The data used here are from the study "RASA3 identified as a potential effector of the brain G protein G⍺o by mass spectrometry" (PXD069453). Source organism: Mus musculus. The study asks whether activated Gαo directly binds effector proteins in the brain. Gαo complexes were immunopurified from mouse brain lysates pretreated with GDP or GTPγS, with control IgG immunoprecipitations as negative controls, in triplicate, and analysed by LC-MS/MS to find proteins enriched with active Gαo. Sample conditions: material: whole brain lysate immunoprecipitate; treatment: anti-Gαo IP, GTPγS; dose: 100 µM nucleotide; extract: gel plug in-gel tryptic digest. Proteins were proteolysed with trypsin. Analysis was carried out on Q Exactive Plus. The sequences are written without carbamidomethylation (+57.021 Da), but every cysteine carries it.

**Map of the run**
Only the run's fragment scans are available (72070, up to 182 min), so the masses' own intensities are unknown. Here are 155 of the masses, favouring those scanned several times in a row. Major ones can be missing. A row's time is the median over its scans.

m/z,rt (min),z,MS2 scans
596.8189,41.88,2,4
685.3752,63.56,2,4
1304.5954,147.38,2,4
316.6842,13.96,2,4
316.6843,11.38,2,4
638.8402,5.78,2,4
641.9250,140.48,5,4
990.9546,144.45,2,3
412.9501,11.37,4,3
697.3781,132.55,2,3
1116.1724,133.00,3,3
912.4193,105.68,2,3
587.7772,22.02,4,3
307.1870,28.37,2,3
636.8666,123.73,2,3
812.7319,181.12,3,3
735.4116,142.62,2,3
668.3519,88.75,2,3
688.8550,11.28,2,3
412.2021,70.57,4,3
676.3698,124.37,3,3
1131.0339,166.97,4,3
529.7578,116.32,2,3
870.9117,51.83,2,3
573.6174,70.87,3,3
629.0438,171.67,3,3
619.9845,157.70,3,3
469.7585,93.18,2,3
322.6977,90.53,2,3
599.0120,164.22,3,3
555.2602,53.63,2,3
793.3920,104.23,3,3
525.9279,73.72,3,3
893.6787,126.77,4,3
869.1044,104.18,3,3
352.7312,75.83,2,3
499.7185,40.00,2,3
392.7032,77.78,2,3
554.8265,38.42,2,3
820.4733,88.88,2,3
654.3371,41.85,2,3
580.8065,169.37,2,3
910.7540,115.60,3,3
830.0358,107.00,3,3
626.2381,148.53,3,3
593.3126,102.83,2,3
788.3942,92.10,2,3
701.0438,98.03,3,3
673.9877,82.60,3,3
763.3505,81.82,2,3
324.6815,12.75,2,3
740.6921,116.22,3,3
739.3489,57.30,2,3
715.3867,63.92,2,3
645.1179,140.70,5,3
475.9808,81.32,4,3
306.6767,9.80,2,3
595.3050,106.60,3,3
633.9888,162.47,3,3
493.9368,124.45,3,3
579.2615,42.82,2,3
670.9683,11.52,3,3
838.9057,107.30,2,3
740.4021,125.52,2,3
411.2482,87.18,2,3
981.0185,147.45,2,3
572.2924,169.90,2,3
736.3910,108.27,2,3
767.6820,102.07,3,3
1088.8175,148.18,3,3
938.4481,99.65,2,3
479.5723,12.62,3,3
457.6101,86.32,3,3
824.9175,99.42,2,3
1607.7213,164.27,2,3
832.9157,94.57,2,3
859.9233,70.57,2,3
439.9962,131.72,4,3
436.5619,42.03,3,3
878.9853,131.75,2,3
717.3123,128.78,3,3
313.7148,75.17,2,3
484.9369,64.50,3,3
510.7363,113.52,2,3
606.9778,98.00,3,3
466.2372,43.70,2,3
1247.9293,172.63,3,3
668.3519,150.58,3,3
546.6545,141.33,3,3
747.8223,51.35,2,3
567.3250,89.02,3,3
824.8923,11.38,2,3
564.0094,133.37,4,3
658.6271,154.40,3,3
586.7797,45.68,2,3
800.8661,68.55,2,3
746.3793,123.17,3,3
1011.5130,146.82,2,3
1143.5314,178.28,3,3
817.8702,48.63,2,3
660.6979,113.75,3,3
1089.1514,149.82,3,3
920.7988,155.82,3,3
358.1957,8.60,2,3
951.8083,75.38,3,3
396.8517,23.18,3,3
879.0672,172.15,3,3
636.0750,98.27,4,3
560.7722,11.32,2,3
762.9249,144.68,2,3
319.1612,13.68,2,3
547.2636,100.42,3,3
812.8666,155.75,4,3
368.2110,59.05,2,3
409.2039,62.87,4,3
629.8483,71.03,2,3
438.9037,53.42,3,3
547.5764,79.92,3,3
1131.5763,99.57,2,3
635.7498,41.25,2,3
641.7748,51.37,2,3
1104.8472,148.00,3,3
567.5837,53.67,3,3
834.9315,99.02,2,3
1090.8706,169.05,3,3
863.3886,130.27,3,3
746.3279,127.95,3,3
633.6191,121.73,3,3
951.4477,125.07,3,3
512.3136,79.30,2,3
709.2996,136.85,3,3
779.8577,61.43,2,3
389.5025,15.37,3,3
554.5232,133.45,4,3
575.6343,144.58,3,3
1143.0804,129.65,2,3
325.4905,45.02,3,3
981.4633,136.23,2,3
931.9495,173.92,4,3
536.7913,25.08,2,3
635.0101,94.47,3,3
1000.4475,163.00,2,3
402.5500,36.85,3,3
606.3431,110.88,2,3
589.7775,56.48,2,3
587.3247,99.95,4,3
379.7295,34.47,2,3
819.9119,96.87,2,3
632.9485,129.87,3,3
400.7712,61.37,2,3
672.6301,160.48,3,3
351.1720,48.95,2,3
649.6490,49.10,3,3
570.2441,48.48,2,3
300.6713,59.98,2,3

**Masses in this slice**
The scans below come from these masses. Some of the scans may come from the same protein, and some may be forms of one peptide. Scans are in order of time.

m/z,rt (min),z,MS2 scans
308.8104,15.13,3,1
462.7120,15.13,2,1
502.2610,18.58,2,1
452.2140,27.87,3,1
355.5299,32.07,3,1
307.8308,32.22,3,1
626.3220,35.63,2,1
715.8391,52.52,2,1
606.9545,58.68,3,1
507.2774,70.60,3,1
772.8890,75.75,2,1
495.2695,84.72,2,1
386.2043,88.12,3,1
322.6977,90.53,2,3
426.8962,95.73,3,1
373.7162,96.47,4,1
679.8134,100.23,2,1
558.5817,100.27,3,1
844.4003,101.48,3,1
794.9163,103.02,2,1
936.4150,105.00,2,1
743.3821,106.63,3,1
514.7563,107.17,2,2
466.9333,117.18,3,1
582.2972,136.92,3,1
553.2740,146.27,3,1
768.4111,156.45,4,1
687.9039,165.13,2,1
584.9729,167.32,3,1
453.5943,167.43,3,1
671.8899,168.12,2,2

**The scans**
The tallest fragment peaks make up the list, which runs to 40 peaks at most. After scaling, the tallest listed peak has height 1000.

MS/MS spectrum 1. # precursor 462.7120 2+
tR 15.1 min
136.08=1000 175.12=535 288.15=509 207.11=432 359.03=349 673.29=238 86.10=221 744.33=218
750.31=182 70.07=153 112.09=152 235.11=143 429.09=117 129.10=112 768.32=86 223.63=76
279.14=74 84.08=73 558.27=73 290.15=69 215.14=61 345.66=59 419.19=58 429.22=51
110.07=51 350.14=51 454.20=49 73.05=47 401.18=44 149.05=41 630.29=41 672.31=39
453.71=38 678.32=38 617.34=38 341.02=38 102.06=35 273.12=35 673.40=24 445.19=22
Ions assigned:
mz,ion
102.06,Imm-E
112.09,Imm-R-NH3
136.08,Imm-Y
175.12,y1
207.11,a2
235.11,b2
273.12,y2-NH3
279.14,y4-H2O++
288.15,y4++
290.15,y2
345.66,y5++
350.14,b3
401.18,DER internal
429.22,y3-NH3
453.71,prec-H2O++
454.20,prec-NH3++
558.27,y4-NH3
672.31,y5-H2O
673.29,y5-NH3
744.33,y6-NH3
750.31,b6
Suggested sequence: YADERDR (98%)
From: Myosin-11 (Myh11, O08638)

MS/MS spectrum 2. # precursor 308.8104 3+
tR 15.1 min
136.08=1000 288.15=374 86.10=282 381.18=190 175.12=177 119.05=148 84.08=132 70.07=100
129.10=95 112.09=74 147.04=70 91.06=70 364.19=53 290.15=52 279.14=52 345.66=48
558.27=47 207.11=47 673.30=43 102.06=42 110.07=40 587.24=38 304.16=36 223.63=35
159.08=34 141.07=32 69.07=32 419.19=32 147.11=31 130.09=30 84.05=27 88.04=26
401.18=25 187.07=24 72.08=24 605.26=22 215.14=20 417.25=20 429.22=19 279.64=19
Same neutral mass as scan 1, at another charge and at about the same time. Recurring here: that scan's y1, y2, y4++ and y5++.
Ions assigned:
mz,ion
84.05,Imm-E-H2O
88.04,Imm-D
102.06,Imm-E
112.09,Imm-R-NH3
136.08,Imm-Y
159.08,AD-CO internal
175.12,y1
187.07,AD internal
207.11,a2
223.63,y3++
279.14,y4-H2O++
279.64,y4-NH3++
288.15,y4++
290.15,y2
345.66,y5++
381.18,y6++
401.18,DER internal
429.22,y3-NH3
558.27,y4-NH3
673.30,y5-NH3
Suggested sequence: YADERDR (99%)
From: Myosin-11 (Myh11, O08638)

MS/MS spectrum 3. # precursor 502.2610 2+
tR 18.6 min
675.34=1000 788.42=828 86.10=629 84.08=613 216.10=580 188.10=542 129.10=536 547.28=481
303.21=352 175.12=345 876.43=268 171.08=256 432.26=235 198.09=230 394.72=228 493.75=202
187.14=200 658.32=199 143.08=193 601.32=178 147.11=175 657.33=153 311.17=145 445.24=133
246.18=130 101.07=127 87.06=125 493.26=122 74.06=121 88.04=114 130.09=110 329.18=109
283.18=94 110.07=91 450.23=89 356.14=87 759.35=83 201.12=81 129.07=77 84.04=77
Ions assigned:
mz,ion
74.06,Imm-T
84.04,Imm-E-H2O
84.08,Imm-K-NH3
86.10,Imm-L/I
87.06,a1
88.04,Imm-D
101.07,Imm-Q
175.12,y1
188.10,a2
198.09,b2-H2O
216.10,b2
303.21,y2
311.17,b3-H2O
329.18,b3
394.72,y6++
432.26,y3
445.24,y7++
493.26,prec-H2O++
493.75,prec-NH3++
547.28,y4
657.33,y5-H2O
658.32,y5-NH3
675.34,y5
788.42,y6
Suggested sequence: NTLQDEKR (99%)
From: Myosin-11 (Myh11, O08638)

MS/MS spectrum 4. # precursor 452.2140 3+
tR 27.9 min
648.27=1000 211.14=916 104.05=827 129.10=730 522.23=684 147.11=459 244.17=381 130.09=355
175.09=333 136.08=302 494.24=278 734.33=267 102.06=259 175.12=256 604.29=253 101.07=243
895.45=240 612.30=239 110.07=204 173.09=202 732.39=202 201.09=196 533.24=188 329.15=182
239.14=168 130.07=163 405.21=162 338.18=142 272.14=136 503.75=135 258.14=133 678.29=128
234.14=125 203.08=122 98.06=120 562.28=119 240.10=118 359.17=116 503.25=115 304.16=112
Ions assigned:
mz,ion
101.07,Imm-Q
102.06,Imm-E
104.05,Imm-M
129.10,y1-H2O
130.07,y2-NH3++
130.09,y1-NH3
136.08,Imm-Y
147.11,y1
175.09,a2
203.08,b2
258.14,y2-H2O
329.15,AEQ internal
503.25,y8-H2O++
503.75,y8-NH3++
604.29,y5
612.30,y10++
732.39,y6
895.45,y7
Suggested sequence: MAEQYKEQAEK (99%)
From: Myosin-11 (Myh11, O08638)

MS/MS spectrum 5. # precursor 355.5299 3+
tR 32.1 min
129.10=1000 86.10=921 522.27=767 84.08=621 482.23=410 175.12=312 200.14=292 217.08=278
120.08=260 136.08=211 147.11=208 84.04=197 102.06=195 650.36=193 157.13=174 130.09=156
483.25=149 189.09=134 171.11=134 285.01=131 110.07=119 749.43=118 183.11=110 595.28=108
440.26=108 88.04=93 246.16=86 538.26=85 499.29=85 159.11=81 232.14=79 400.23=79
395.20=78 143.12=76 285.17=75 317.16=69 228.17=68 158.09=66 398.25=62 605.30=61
Ions assigned:
mz,ion
84.04,Imm-E-H2O
84.08,Imm-K-NH3
102.06,Imm-E
136.08,Imm-Y
158.09,y1-NH3
159.11,a2
175.12,y1
522.27,y4
650.36,y5
749.43,y6
Suggested sequence: VSEVKPSYR (99%)
From: Transcriptional regulator protein Pur-beta (Purb, O35295)

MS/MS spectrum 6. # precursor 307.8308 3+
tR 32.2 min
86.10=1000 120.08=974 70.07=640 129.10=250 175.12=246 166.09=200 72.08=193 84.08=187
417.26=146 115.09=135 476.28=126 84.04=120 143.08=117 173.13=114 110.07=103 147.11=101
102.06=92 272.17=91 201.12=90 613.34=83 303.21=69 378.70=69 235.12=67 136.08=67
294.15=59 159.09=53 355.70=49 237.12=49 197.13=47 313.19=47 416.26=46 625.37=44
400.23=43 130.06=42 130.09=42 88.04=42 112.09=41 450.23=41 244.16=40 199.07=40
Ions assigned:
mz,ion
84.04,Imm-E-H2O
84.08,Imm-K-NH3
86.10,Imm-L/I
88.04,Imm-D
102.06,Imm-E
112.09,Imm-R-NH3
120.08,Imm-F
175.12,y1
303.21,y2
378.70,y6-H2O++
400.23,y3-NH3
417.26,y3
Suggested sequence: FEDLNKR (90%)
From: Guanine nucleotide-binding protein G(i) subunit alpha-2 (Gnai2, P08752) (or a close relative)

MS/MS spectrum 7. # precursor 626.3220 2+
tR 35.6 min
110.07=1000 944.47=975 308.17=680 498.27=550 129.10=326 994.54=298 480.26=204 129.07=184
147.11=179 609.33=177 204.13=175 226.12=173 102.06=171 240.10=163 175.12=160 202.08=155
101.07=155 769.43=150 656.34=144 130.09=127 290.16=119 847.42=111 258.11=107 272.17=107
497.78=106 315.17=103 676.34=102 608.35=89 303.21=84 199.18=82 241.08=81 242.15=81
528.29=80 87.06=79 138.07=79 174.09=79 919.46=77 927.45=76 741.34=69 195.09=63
Ions assigned:
mz,ion
101.07,Imm-Q
102.06,Imm-E
110.07,Imm-H
129.10,y1-H2O
130.09,y1-NH3
147.11,y1
195.09,GH internal
204.13,y2
240.10,QE-H2O internal
258.11,QE internal
290.16,b3-H2O
308.17,b3
315.17,y3-H2O
847.42,y8
919.46,b9
944.47,y9
Suggested sequence: LGHPGLSQEEGK (90%)
From: Liprin-alpha 4 (Ppfia4, B8QI36)

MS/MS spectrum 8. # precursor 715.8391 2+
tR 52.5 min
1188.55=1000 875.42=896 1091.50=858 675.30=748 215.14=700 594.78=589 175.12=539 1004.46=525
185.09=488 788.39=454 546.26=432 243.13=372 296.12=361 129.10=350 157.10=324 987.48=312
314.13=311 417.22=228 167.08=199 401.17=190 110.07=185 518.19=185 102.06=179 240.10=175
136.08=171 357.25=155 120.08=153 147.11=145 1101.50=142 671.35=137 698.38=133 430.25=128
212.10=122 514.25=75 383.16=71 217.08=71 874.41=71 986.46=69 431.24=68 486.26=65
Ions assigned:
mz,ion
102.06,Imm-E
157.10,PS-CO internal
167.08,PS-H2O internal
175.12,y1
185.09,PS internal
215.14,a2
217.08,SE internal
243.13,b2
296.12,EPS-H2O internal
314.13,EPS internal
401.17,PSES internal
417.22,y3
514.25,PSESL internal
546.26,y4
594.78,y10++
675.30,y5
788.39,y6
875.42,y7
986.46,y8-H2O
1004.46,y8
1091.50,y9
1188.55,y10
Suggested sequence: LEPSESLEENQR (99%)
From: Neurofibromin (Nf1, Q04690)

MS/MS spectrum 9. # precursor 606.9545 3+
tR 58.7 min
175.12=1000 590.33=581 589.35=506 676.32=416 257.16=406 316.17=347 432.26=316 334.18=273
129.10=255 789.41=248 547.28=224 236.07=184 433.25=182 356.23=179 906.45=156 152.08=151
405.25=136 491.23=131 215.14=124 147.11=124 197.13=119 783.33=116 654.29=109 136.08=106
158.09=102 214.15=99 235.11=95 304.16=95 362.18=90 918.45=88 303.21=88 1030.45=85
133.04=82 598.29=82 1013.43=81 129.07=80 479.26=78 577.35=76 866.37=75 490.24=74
Ions assigned:
mz,ion
129.10,y1-H2O
136.08,Imm-Y
147.11,y1
214.15,a2
303.21,y2
362.18,b3-NH3
432.26,y3
490.24,b4-H2O
491.23,b4-NH3
547.28,y4
654.29,b5-NH3
676.32,y5
783.33,b6-NH3
789.41,y6
918.45,y7
1030.45,b8
Suggested sequence: QLHEYETELEDERK (99%)
From: Myosin-11 (Myh11, O08638)

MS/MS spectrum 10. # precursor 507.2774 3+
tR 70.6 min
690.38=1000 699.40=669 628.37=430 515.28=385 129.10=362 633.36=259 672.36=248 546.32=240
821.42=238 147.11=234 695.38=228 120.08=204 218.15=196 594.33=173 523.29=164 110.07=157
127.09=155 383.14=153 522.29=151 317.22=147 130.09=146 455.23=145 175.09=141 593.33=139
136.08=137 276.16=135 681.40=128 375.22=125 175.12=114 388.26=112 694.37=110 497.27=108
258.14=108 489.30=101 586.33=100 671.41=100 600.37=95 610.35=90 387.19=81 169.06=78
Ions assigned:
mz,ion
129.10,y1-H2O
130.09,y1-NH3
147.11,y1
218.15,y2
258.14,b5++
317.22,y3
387.19,SEIG internal
388.26,y4
489.30,y5
497.27,b5-H2O
515.28,b5
546.32,y6
600.37,a6
610.35,b6-H2O
628.37,b6
633.36,y7
671.41,a7
672.36,y8-H2O
681.40,b7-H2O
690.38,y8
699.40,b7
821.42,y9
Suggested sequence: KSEIGIAMGSGTAVAK (99%)
From: Sarcoplasmic/endoplasmic reticulum calcium ATPase 2 (Atp2a2, O55143)

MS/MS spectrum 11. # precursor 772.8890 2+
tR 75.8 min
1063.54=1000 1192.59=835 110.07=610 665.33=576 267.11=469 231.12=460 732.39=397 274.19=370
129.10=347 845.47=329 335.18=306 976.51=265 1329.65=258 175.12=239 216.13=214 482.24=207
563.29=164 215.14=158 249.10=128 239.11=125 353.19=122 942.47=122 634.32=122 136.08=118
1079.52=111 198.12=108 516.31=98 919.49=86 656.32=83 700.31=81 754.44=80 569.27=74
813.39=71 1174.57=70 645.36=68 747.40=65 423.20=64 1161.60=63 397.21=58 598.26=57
Ions assigned:
mz,ion
110.07,Imm-H
175.12,y1
198.12,b2-H2O
216.13,b2
239.11,HE-CO internal
249.10,HE-H2O internal
267.11,HE internal
274.19,y2
335.18,b3-H2O
353.19,b3
482.24,b4
516.31,y4
569.27,b5
645.36,y5
656.32,y11-H2O++
665.33,y11++
700.31,b6
732.39,y6
813.39,b7
845.47,y7
976.51,y8
1063.54,y9
1174.57,y10-H2O
1192.59,y10
1329.65,y11
Suggested sequence: SKHESMISELEVR (99%)
From: Myosin-11 (Myh11, O08638)

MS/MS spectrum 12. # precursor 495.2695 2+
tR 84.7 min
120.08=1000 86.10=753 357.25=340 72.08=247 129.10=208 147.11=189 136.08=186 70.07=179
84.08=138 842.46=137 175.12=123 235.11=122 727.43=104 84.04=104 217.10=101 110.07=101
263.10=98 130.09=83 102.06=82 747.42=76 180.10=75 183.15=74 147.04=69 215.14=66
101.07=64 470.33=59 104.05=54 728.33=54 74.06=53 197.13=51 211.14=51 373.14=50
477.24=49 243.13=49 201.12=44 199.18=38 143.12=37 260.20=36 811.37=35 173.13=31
Ions assigned:
mz,ion
70.07,Imm-P
84.04,Imm-E-H2O
84.08,Imm-K-NH3
86.10,Imm-L/I
101.07,Imm-Q
102.06,Imm-E
120.08,Imm-F
129.10,y1-H2O
130.09,y1-NH3
147.11,y1
183.15,LP-CO internal
211.14,LP internal
235.11,a2
260.20,y2
263.10,b2
357.25,y3
373.14,DEQ internal
470.33,y4
727.43,y6
842.46,y7
Suggested sequence: FDEQLPIK (99%)
From: Neurofibromin (Nf1, Q04690)

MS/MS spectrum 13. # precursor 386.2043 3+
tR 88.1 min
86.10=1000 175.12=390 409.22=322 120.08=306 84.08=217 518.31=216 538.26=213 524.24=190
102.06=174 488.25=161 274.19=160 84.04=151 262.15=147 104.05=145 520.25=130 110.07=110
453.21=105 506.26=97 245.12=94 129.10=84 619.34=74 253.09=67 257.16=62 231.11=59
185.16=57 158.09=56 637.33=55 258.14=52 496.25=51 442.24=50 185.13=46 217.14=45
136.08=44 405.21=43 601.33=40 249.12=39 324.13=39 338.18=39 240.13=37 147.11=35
Ions assigned:
mz,ion
84.04,Imm-E-H2O
84.08,Imm-K-NH3
86.10,Imm-L/I
102.06,Imm-E
120.08,Imm-F
158.09,y1-NH3
175.12,y1
231.11,FT-H2O internal
240.13,b2-H2O
245.12,y2-NH3
249.12,FT internal
258.14,b2
262.15,y2
405.21,b3
409.22,y3
488.25,b4-H2O
506.26,b4
520.25,y4-H2O
538.26,y4
601.33,b5-H2O
619.34,b5
Suggested sequence: KEFTLEFSR (99%)
From: Sarcoplasmic/endoplasmic reticulum calcium ATPase 2 (Atp2a2, O55143) (or a close relative)
Another precursor seems to contribute: SLHDAIMIVR (3+, m/z 385.55): y2 274.19, b3 338.18, b4 453.21, y4 518.31, b5 524.24, b6 637.33

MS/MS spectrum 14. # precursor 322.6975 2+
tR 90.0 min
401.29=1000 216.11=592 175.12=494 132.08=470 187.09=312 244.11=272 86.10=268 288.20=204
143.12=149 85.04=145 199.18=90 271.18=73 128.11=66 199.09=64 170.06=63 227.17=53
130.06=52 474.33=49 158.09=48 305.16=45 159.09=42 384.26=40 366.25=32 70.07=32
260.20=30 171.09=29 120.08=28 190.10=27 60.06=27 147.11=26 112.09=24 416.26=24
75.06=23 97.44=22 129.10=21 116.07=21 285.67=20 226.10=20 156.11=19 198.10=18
Ions assigned: none made
Suggested sequence: no peptide assigned

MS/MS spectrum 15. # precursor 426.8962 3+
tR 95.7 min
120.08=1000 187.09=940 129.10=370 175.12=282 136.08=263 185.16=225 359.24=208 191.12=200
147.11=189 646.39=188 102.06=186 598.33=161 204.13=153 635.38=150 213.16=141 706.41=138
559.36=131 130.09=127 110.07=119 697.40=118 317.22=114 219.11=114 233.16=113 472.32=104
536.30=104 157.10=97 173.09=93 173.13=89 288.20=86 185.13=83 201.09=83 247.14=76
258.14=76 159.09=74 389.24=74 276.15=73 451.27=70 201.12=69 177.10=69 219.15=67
Ions assigned:
mz,ion
102.06,Imm-E
173.09,a2
175.12,y1
201.09,b2
288.20,y2
359.24,y3
472.32,y4
559.36,y5
646.39,y6
Suggested sequence: AETMTVSSLAIR (99%)
From: Band 4.1-like protein 1 (Epb41l1, Q9Z2H5)

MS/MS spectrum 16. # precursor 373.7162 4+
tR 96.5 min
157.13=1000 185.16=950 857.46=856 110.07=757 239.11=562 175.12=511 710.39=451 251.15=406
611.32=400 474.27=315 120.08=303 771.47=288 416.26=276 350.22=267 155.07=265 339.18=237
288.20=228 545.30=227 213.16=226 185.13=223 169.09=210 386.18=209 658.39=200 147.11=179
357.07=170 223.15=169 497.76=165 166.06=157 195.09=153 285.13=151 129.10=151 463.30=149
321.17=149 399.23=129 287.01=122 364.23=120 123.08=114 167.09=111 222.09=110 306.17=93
Ions assigned:
mz,ion
110.07,Imm-H
120.08,Imm-F
157.13,a2
175.12,y1
185.13,b2
185.16,LV-CO internal
213.16,LV internal
239.11,TH internal
285.13,HF internal
306.17,y5++
386.18,THF internal
474.27,y4
497.76,y8++
611.32,y5
710.39,y6
857.46,y7
Suggested sequence: ALVITHFVHVAER (99%)
From: RAS guanyl-releasing protein 2 (Rasgrp2, Q9QUG9)

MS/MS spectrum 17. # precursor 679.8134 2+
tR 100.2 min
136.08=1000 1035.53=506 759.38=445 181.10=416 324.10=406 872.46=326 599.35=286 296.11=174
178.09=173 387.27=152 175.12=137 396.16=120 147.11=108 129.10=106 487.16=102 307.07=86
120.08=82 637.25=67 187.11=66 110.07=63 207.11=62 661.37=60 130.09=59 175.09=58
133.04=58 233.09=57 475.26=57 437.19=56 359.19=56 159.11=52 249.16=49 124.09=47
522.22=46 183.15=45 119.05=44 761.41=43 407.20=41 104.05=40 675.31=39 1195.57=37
Ions assigned:
mz,ion
133.04,Imm-C(cam)
136.08,Imm-Y
175.12,y1
296.11,a2
324.10,b2
387.27,y3
437.19,CYI internal
487.16,b3
599.35,y5
759.38,y6
872.46,y7
1035.53,y8
1195.57,y9
Suggested sequence: YCYICPDIVR (99%)
From: Actin-related protein 3B (Actr3b, Q641P0)

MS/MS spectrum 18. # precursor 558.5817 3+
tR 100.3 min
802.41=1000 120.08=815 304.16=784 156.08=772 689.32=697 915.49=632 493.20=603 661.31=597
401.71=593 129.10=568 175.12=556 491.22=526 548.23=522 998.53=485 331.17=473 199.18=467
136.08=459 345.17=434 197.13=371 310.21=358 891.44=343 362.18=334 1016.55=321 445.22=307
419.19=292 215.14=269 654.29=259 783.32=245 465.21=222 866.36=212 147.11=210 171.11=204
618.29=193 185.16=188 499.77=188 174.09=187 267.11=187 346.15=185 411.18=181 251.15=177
Ions assigned:
mz,ion
136.08,Imm-Y
175.12,y1
197.13,a2
304.16,y2
362.18,b3
419.19,y3
491.22,b4
548.23,y4
654.29,b5
661.31,y5
783.32,b6
866.36,b7-H2O
Suggested sequence: [-17.0265]-QLHEYETELEDER (99%)
From: Myosin-11 (Myh11, O08638)

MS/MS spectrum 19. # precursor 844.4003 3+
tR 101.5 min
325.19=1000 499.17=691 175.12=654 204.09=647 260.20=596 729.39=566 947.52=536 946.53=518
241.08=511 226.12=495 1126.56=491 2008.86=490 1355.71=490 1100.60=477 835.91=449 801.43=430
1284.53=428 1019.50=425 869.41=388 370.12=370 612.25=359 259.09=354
Ions assigned: none made
Suggested sequence: none found

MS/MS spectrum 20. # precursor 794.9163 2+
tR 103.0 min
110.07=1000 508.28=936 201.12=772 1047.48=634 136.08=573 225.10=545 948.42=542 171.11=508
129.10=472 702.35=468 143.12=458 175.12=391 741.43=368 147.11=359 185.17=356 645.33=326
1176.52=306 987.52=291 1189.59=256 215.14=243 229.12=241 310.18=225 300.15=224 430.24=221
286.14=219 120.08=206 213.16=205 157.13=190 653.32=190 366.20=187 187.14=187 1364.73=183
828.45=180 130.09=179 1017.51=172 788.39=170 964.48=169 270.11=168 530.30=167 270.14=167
Ions assigned:
mz,ion
110.07,Imm-H
129.10,y1-H2O
130.09,y1-NH3
136.08,Imm-Y
147.11,y1
225.10,b2
310.18,y2
508.28,y4
653.32,b6
964.48,b9-H2O
1364.73,y12
Suggested sequence: HSSLIDIESVPTYK (90%)
From: RAS guanyl-releasing protein 2 (Rasgrp2, Q9QUG9)

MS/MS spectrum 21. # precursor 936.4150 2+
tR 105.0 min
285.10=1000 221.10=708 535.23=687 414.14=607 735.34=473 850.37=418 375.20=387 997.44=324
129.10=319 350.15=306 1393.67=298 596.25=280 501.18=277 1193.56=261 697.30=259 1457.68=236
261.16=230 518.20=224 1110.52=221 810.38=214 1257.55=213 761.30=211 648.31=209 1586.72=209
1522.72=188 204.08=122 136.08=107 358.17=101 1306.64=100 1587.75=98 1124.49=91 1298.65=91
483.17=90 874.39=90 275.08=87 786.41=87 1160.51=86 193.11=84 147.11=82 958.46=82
Ions assigned:
mz,ion
129.10,y1-H2O
147.11,y1
221.10,b2-CH4SO
261.16,y2
275.08,CN internal
285.10,b2
350.15,b3-CH4SO
358.17,y3-NH3
375.20,y3
414.14,b3
483.17,b4-H2O
501.18,b4
518.20,y4-NH3
535.23,y4
648.31,y5
735.34,y6
850.37,y7
997.44,y8
1110.52,y9
Suggested sequence: M[+15.9949]HESMKLFDSICNNK selected as M+2 (90%)
From: Guanine nucleotide-binding protein G(i) subunit alpha-2 (Gnai2, P08752) (or a close relative)

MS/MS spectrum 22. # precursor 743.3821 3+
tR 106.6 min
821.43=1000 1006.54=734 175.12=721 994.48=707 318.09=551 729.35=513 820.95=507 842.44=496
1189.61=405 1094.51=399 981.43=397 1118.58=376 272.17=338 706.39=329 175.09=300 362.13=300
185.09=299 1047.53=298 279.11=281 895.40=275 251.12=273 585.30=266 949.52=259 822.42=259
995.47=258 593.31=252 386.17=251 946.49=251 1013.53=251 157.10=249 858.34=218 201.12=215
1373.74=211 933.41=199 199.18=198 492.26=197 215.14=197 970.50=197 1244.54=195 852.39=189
Ions assigned:
mz,ion
175.09,a2
175.12,y1
386.17,PSNS internal
820.95,y17++
946.49,y9
1013.53,y21++
1047.53,y10
1118.58,y11
1189.61,y12
1373.74,y14
Suggested sequence: AMPSNSPVAALAATGKEEGLSAR (90%)
From: Vesicle-associated membrane protein-associated protein B (Vapb, Q9QY76)

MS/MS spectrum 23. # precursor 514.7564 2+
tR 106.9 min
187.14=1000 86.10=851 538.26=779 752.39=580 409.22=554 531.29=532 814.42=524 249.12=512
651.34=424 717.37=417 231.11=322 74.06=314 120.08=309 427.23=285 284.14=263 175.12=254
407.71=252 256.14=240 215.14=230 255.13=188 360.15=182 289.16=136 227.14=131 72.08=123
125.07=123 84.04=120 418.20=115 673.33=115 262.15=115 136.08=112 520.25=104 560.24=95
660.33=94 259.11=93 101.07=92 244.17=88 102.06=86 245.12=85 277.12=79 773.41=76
Relative to scan 13, the neutral mass is about 128.09 Da lighter. The peaks in common include scan 13's y1, y2, y3 and y4. Moved by the same mass: that scan's b3 to 277.12 (b2 here).
Ions assigned:
mz,ion
74.06,Imm-T
84.04,Imm-E-H2O
86.10,Imm-L/I
102.06,a1
120.08,Imm-F
175.12,y1
187.14,TL-CO internal
215.14,TL internal
245.12,y2-NH3
249.12,a2
259.11,b2-H2O
262.15,y2
277.12,b2
360.15,b3-H2O
409.22,y3
520.25,y4-H2O
538.26,y4
651.34,y5
752.39,y6
Suggested sequence: EFTLEFSR (99%)
From: Sarcoplasmic/endoplasmic reticulum calcium ATPase 2 (Atp2a2, O55143) (or a close relative)

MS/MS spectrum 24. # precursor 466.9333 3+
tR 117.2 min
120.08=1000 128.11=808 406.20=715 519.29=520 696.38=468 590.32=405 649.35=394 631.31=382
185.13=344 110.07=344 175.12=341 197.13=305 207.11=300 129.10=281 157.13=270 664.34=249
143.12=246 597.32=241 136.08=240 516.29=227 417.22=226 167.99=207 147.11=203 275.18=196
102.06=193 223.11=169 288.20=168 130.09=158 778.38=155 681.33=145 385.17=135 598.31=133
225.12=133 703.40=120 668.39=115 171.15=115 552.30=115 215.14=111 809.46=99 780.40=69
Ions assigned:
mz,ion
110.07,Imm-H
120.08,Imm-F
175.12,y1
406.20,y4
519.29,y5
590.32,y6
597.32,b6
668.39,a7
696.38,b7
703.40,y7
809.46,b8
Suggested sequence: LHGFAAVLAIGSSR (90%)
From: E3 ubiquitin-protein ligase UBR4 (Ubr4, A2AN08)

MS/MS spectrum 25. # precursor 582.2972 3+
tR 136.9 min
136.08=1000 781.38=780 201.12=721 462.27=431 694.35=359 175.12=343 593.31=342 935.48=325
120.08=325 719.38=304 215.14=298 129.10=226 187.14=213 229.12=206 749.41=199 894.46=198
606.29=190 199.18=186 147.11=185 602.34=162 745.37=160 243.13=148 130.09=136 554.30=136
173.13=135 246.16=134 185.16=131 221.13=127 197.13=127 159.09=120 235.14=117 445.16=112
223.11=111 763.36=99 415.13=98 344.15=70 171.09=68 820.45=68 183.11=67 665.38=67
Ions assigned:
mz,ion
136.08,Imm-Y
173.13,LS-CO internal
175.12,y1
183.11,LS-H2O internal
187.14,a2
197.13,b2-H2O
201.12,LS internal
215.14,b2
462.27,y4
593.31,y5
694.35,y6
781.38,y7
894.46,y8
Suggested sequence: ITDTGLSYLSTMSSLR (90%)
From: F-box/LRR-repeat protein 16 (Fbxl16, A2RT62)

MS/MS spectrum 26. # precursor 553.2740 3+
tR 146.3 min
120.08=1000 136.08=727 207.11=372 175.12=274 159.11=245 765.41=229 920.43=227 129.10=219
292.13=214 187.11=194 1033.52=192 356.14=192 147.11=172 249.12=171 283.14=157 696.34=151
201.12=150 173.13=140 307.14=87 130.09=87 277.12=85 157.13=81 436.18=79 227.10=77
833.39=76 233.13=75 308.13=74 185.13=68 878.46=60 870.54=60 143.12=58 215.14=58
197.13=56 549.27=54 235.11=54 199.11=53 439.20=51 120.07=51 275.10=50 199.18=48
Ions assigned:
mz,ion
120.08,Imm-F
129.10,y1-H2O
130.09,y1-NH3
136.08,Imm-Y
147.11,y1
159.11,a2
173.13,LS-CO internal
187.11,b2
201.12,LS internal
207.11,SF-CO internal
235.11,SF internal
292.13,YQ internal
307.14,y2
436.18,y3
549.27,y4
696.34,y5
833.39,y6
920.43,y7
1033.52,y8
Suggested sequence: VSFYQLSHFLQ[+0.9840]CK (99%)
From: Sarcoplasmic/endoplasmic reticulum calcium ATPase 2 (Atp2a2, O55143)

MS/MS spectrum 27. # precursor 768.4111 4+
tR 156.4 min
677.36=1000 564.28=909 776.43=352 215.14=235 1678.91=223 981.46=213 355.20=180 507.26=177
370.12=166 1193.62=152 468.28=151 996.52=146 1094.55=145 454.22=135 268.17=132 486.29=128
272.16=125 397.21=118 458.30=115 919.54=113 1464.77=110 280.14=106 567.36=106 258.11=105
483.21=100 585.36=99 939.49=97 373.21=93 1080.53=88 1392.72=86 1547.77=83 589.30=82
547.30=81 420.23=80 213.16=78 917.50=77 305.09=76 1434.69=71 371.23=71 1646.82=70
Ions assigned:
mz,ion
213.16,IV internal
215.14,b2
258.11,AEG internal
268.17,PVA internal
272.16,LTG internal
305.09,GSC internal
355.20,b4-H2O
371.23,TGIV internal
373.21,b4
397.21,PVAE internal
420.23,y3
458.30,a5
468.28,b5-H2O
486.29,b5
507.26,y4
564.28,y5
567.36,b6-H2O
585.36,b6
677.36,y6
776.43,y7
939.49,y8
996.52,y9
1392.72,y13
1678.91,b17
Suggested sequence: TLTGIVIDSGDGVTHVIPVAEGYVIGSCIK (90%)
From: Actin-related protein 3B (Actr3b, Q641P0)

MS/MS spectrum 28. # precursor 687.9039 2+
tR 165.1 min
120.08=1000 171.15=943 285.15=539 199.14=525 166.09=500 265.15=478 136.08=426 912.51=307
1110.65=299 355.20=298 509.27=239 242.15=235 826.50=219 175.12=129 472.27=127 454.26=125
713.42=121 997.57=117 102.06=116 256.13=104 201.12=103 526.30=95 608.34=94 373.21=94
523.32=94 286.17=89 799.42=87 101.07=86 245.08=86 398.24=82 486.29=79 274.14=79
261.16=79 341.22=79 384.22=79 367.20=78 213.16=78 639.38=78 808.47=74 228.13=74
Ions assigned:
mz,ion
101.07,Imm-Q
120.08,Imm-F
166.09,y1
171.15,a2
199.14,b2
213.16,VL internal
228.13,NI internal
242.15,LQ internal
256.13,VSS-H2O internal
265.15,y2
274.14,VSS internal
285.15,LGN internal
286.17,b3
355.20,b4-H2O
373.21,b4
384.22,GNIV internal
398.24,LGNI internal
454.26,b5-H2O
472.27,b5
713.42,b7
826.50,b8
997.57,b10
1110.65,b11
Suggested sequence: VVSSVLQLGNIVF (99%)
From: Myosin-11 (Myh11, O08638)

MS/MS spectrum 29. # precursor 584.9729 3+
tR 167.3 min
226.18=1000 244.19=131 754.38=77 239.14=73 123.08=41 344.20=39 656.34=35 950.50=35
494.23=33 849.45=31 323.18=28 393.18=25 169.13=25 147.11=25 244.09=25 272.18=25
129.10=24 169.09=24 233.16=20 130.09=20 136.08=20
Ions assigned:
mz,ion
129.10,y1-H2O
130.09,y1-NH3
147.11,y1
272.18,a2
393.18,y3
494.23,y4
656.34,b5
754.38,y6
950.50,y8
Suggested sequence: WLLNEFPVFITMDK (90%)
From: Contactin-1 (Cntn1, P12960)

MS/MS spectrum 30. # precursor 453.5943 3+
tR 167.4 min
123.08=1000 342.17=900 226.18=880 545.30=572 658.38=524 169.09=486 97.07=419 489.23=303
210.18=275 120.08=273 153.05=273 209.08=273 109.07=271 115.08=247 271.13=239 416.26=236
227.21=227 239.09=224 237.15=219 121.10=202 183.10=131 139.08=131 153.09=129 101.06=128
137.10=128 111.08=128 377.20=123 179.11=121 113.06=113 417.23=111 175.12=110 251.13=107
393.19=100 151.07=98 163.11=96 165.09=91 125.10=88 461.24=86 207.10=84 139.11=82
Ions assigned:
mz,ion
120.08,Imm-F
175.12,y1
271.13,b2
342.17,b3
416.26,y3
461.24,a4
489.23,b4
545.30,y4
658.38,y5
Suggested sequence: [+42.0106]-LDAFLVLEQLR (85%)
From: Myosin-11 (Myh11, O08638)

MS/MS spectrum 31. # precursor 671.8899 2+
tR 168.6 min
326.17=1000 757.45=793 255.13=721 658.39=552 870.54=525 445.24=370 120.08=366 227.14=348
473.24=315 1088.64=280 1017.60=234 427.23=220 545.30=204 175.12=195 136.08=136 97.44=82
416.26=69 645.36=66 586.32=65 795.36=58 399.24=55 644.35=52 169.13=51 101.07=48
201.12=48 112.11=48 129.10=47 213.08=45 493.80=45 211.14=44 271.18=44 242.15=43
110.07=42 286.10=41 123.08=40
Relative to scan 30, the neutral mass is about 16.00 Da lighter. Recurring here: that scan's y1, y3, y4 and y5. Shifted by that mass: that scan's b2 to 255.13, b3 to 326.17, b4 to 473.24.
Ions assigned:
mz,ion
101.07,Imm-Q
112.11,a1
120.08,Imm-F
175.12,y1
227.14,a2
255.13,b2
271.18,y2-NH3
326.17,b3
416.26,y3
445.24,a4
473.24,b4
545.30,y4
586.32,b5
658.39,y5
757.45,y6
870.54,y7
1017.60,y8
1088.64,y9
Suggested sequence: [+26.0157]-LDAFLVLEQLR (90%)
From: Myosin-11 (Myh11, O08638)

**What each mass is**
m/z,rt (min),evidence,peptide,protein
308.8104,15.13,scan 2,YADERDR,Myh11
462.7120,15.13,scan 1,YADERDR,Myh11
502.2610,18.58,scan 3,NTLQDEKR,Myh11
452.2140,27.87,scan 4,MAEQYKEQAEK,Myh11
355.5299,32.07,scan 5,VSEVKPSYR,Purb
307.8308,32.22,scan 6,FEDLNKR,Gnai2 (or a close relative)
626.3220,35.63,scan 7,LGHPGLSQEEGK,Ppfia4
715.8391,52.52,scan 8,LEPSESLEENQR,Nf1
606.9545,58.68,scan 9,QLHEYETELEDERK,Myh11
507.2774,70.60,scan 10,KSEIGIAMGSGTAVAK,Atp2a2
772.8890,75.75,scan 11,SKHESMISELEVR,Myh11
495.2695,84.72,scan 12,FDEQLPIK,Nf1
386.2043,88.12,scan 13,KEFTLEFSR,Atp2a2 (or a close relative)
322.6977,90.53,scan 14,unassigned,-
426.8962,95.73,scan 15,AETMTVSSLAIR,Epb41l1
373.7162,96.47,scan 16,ALVITHFVHVAER,Rasgrp2
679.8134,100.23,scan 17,YCYICPDIVR,Actr3b
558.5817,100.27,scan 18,[-17.0265]-QLHEYETELEDER,Myh11
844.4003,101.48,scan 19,unassigned,-
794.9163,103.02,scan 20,HSSLIDIESVPTYK,Rasgrp2
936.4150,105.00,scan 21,M[+15.9949]HESMKLFDSICNNK selected as M+2,Gnai2 (or a close relative)
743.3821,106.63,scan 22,AMPSNSPVAALAATGKEEGLSAR,Vapb
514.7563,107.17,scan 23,EFTLEFSR,Atp2a2 (or a close relative)
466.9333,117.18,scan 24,LHGFAAVLAIGSSR,Ubr4
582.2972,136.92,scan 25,ITDTGLSYLSTMSSLR,Fbxl16
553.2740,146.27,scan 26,VSFYQLSHFLQ[+0.9840]CK,Atp2a2
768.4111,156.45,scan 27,TLTGIVIDSGDGVTHVIPVAEGYVIGSCIK,Actr3b
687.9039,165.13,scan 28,VVSSVLQLGNIVF,Myh11
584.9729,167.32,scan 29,WLLNEFPVFITMDK,Cntn1
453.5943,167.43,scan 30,[+42.0106]-LDAFLVLEQLR,Myh11
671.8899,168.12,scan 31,[+26.0157]-LDAFLVLEQLR,Myh11

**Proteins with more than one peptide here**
- Scans 1, 2, 3, 4, 9, 11, 18, 28, 30 and 31: 8 peptides of Myosin-11 (Myh11, O08638). These scans cover residues 349-361, 690-700, 1030-1042, 1467-1473, 1597-1610, 1725-1732 and 1864-1874 of its 1972 residues.
- Scans 6 and 21: 2 peptides of Guanine nucleotide-binding protein G(i) subunit alpha-2 (Gnai2, P08752). These scans cover residues 244-258 and 308-314 of its 355 residues. Each could also come from a close relative.
- Scans 8 and 12: 2 peptides of Neurofibromin (Nf1, Q04690). These scans cover residues 17-24 and 1328-1339 of its 2841 residues.
- Scans 10, 13, 23 and 26: 4 peptides of Sarcoplasmic/endoplasmic reticulum calcium ATPase 2 (Atp2a2, O55143). These scans cover residues 481-489, 712-727 and 864-876 of its 1044 residues. 2 of the peptides could also come from a close relative.
- Scans 16 and 20: 2 peptides of RAS guanyl-releasing protein 2 (Rasgrp2, Q9QUG9). These scans cover residues 115-128 and 221-233 of its 608 residues.
- Scans 17 and 27: 2 peptides of Actin-related protein 3B (Actr3b, Q641P0). These scans cover residues 162-191 and 231-240 of its 418 residues.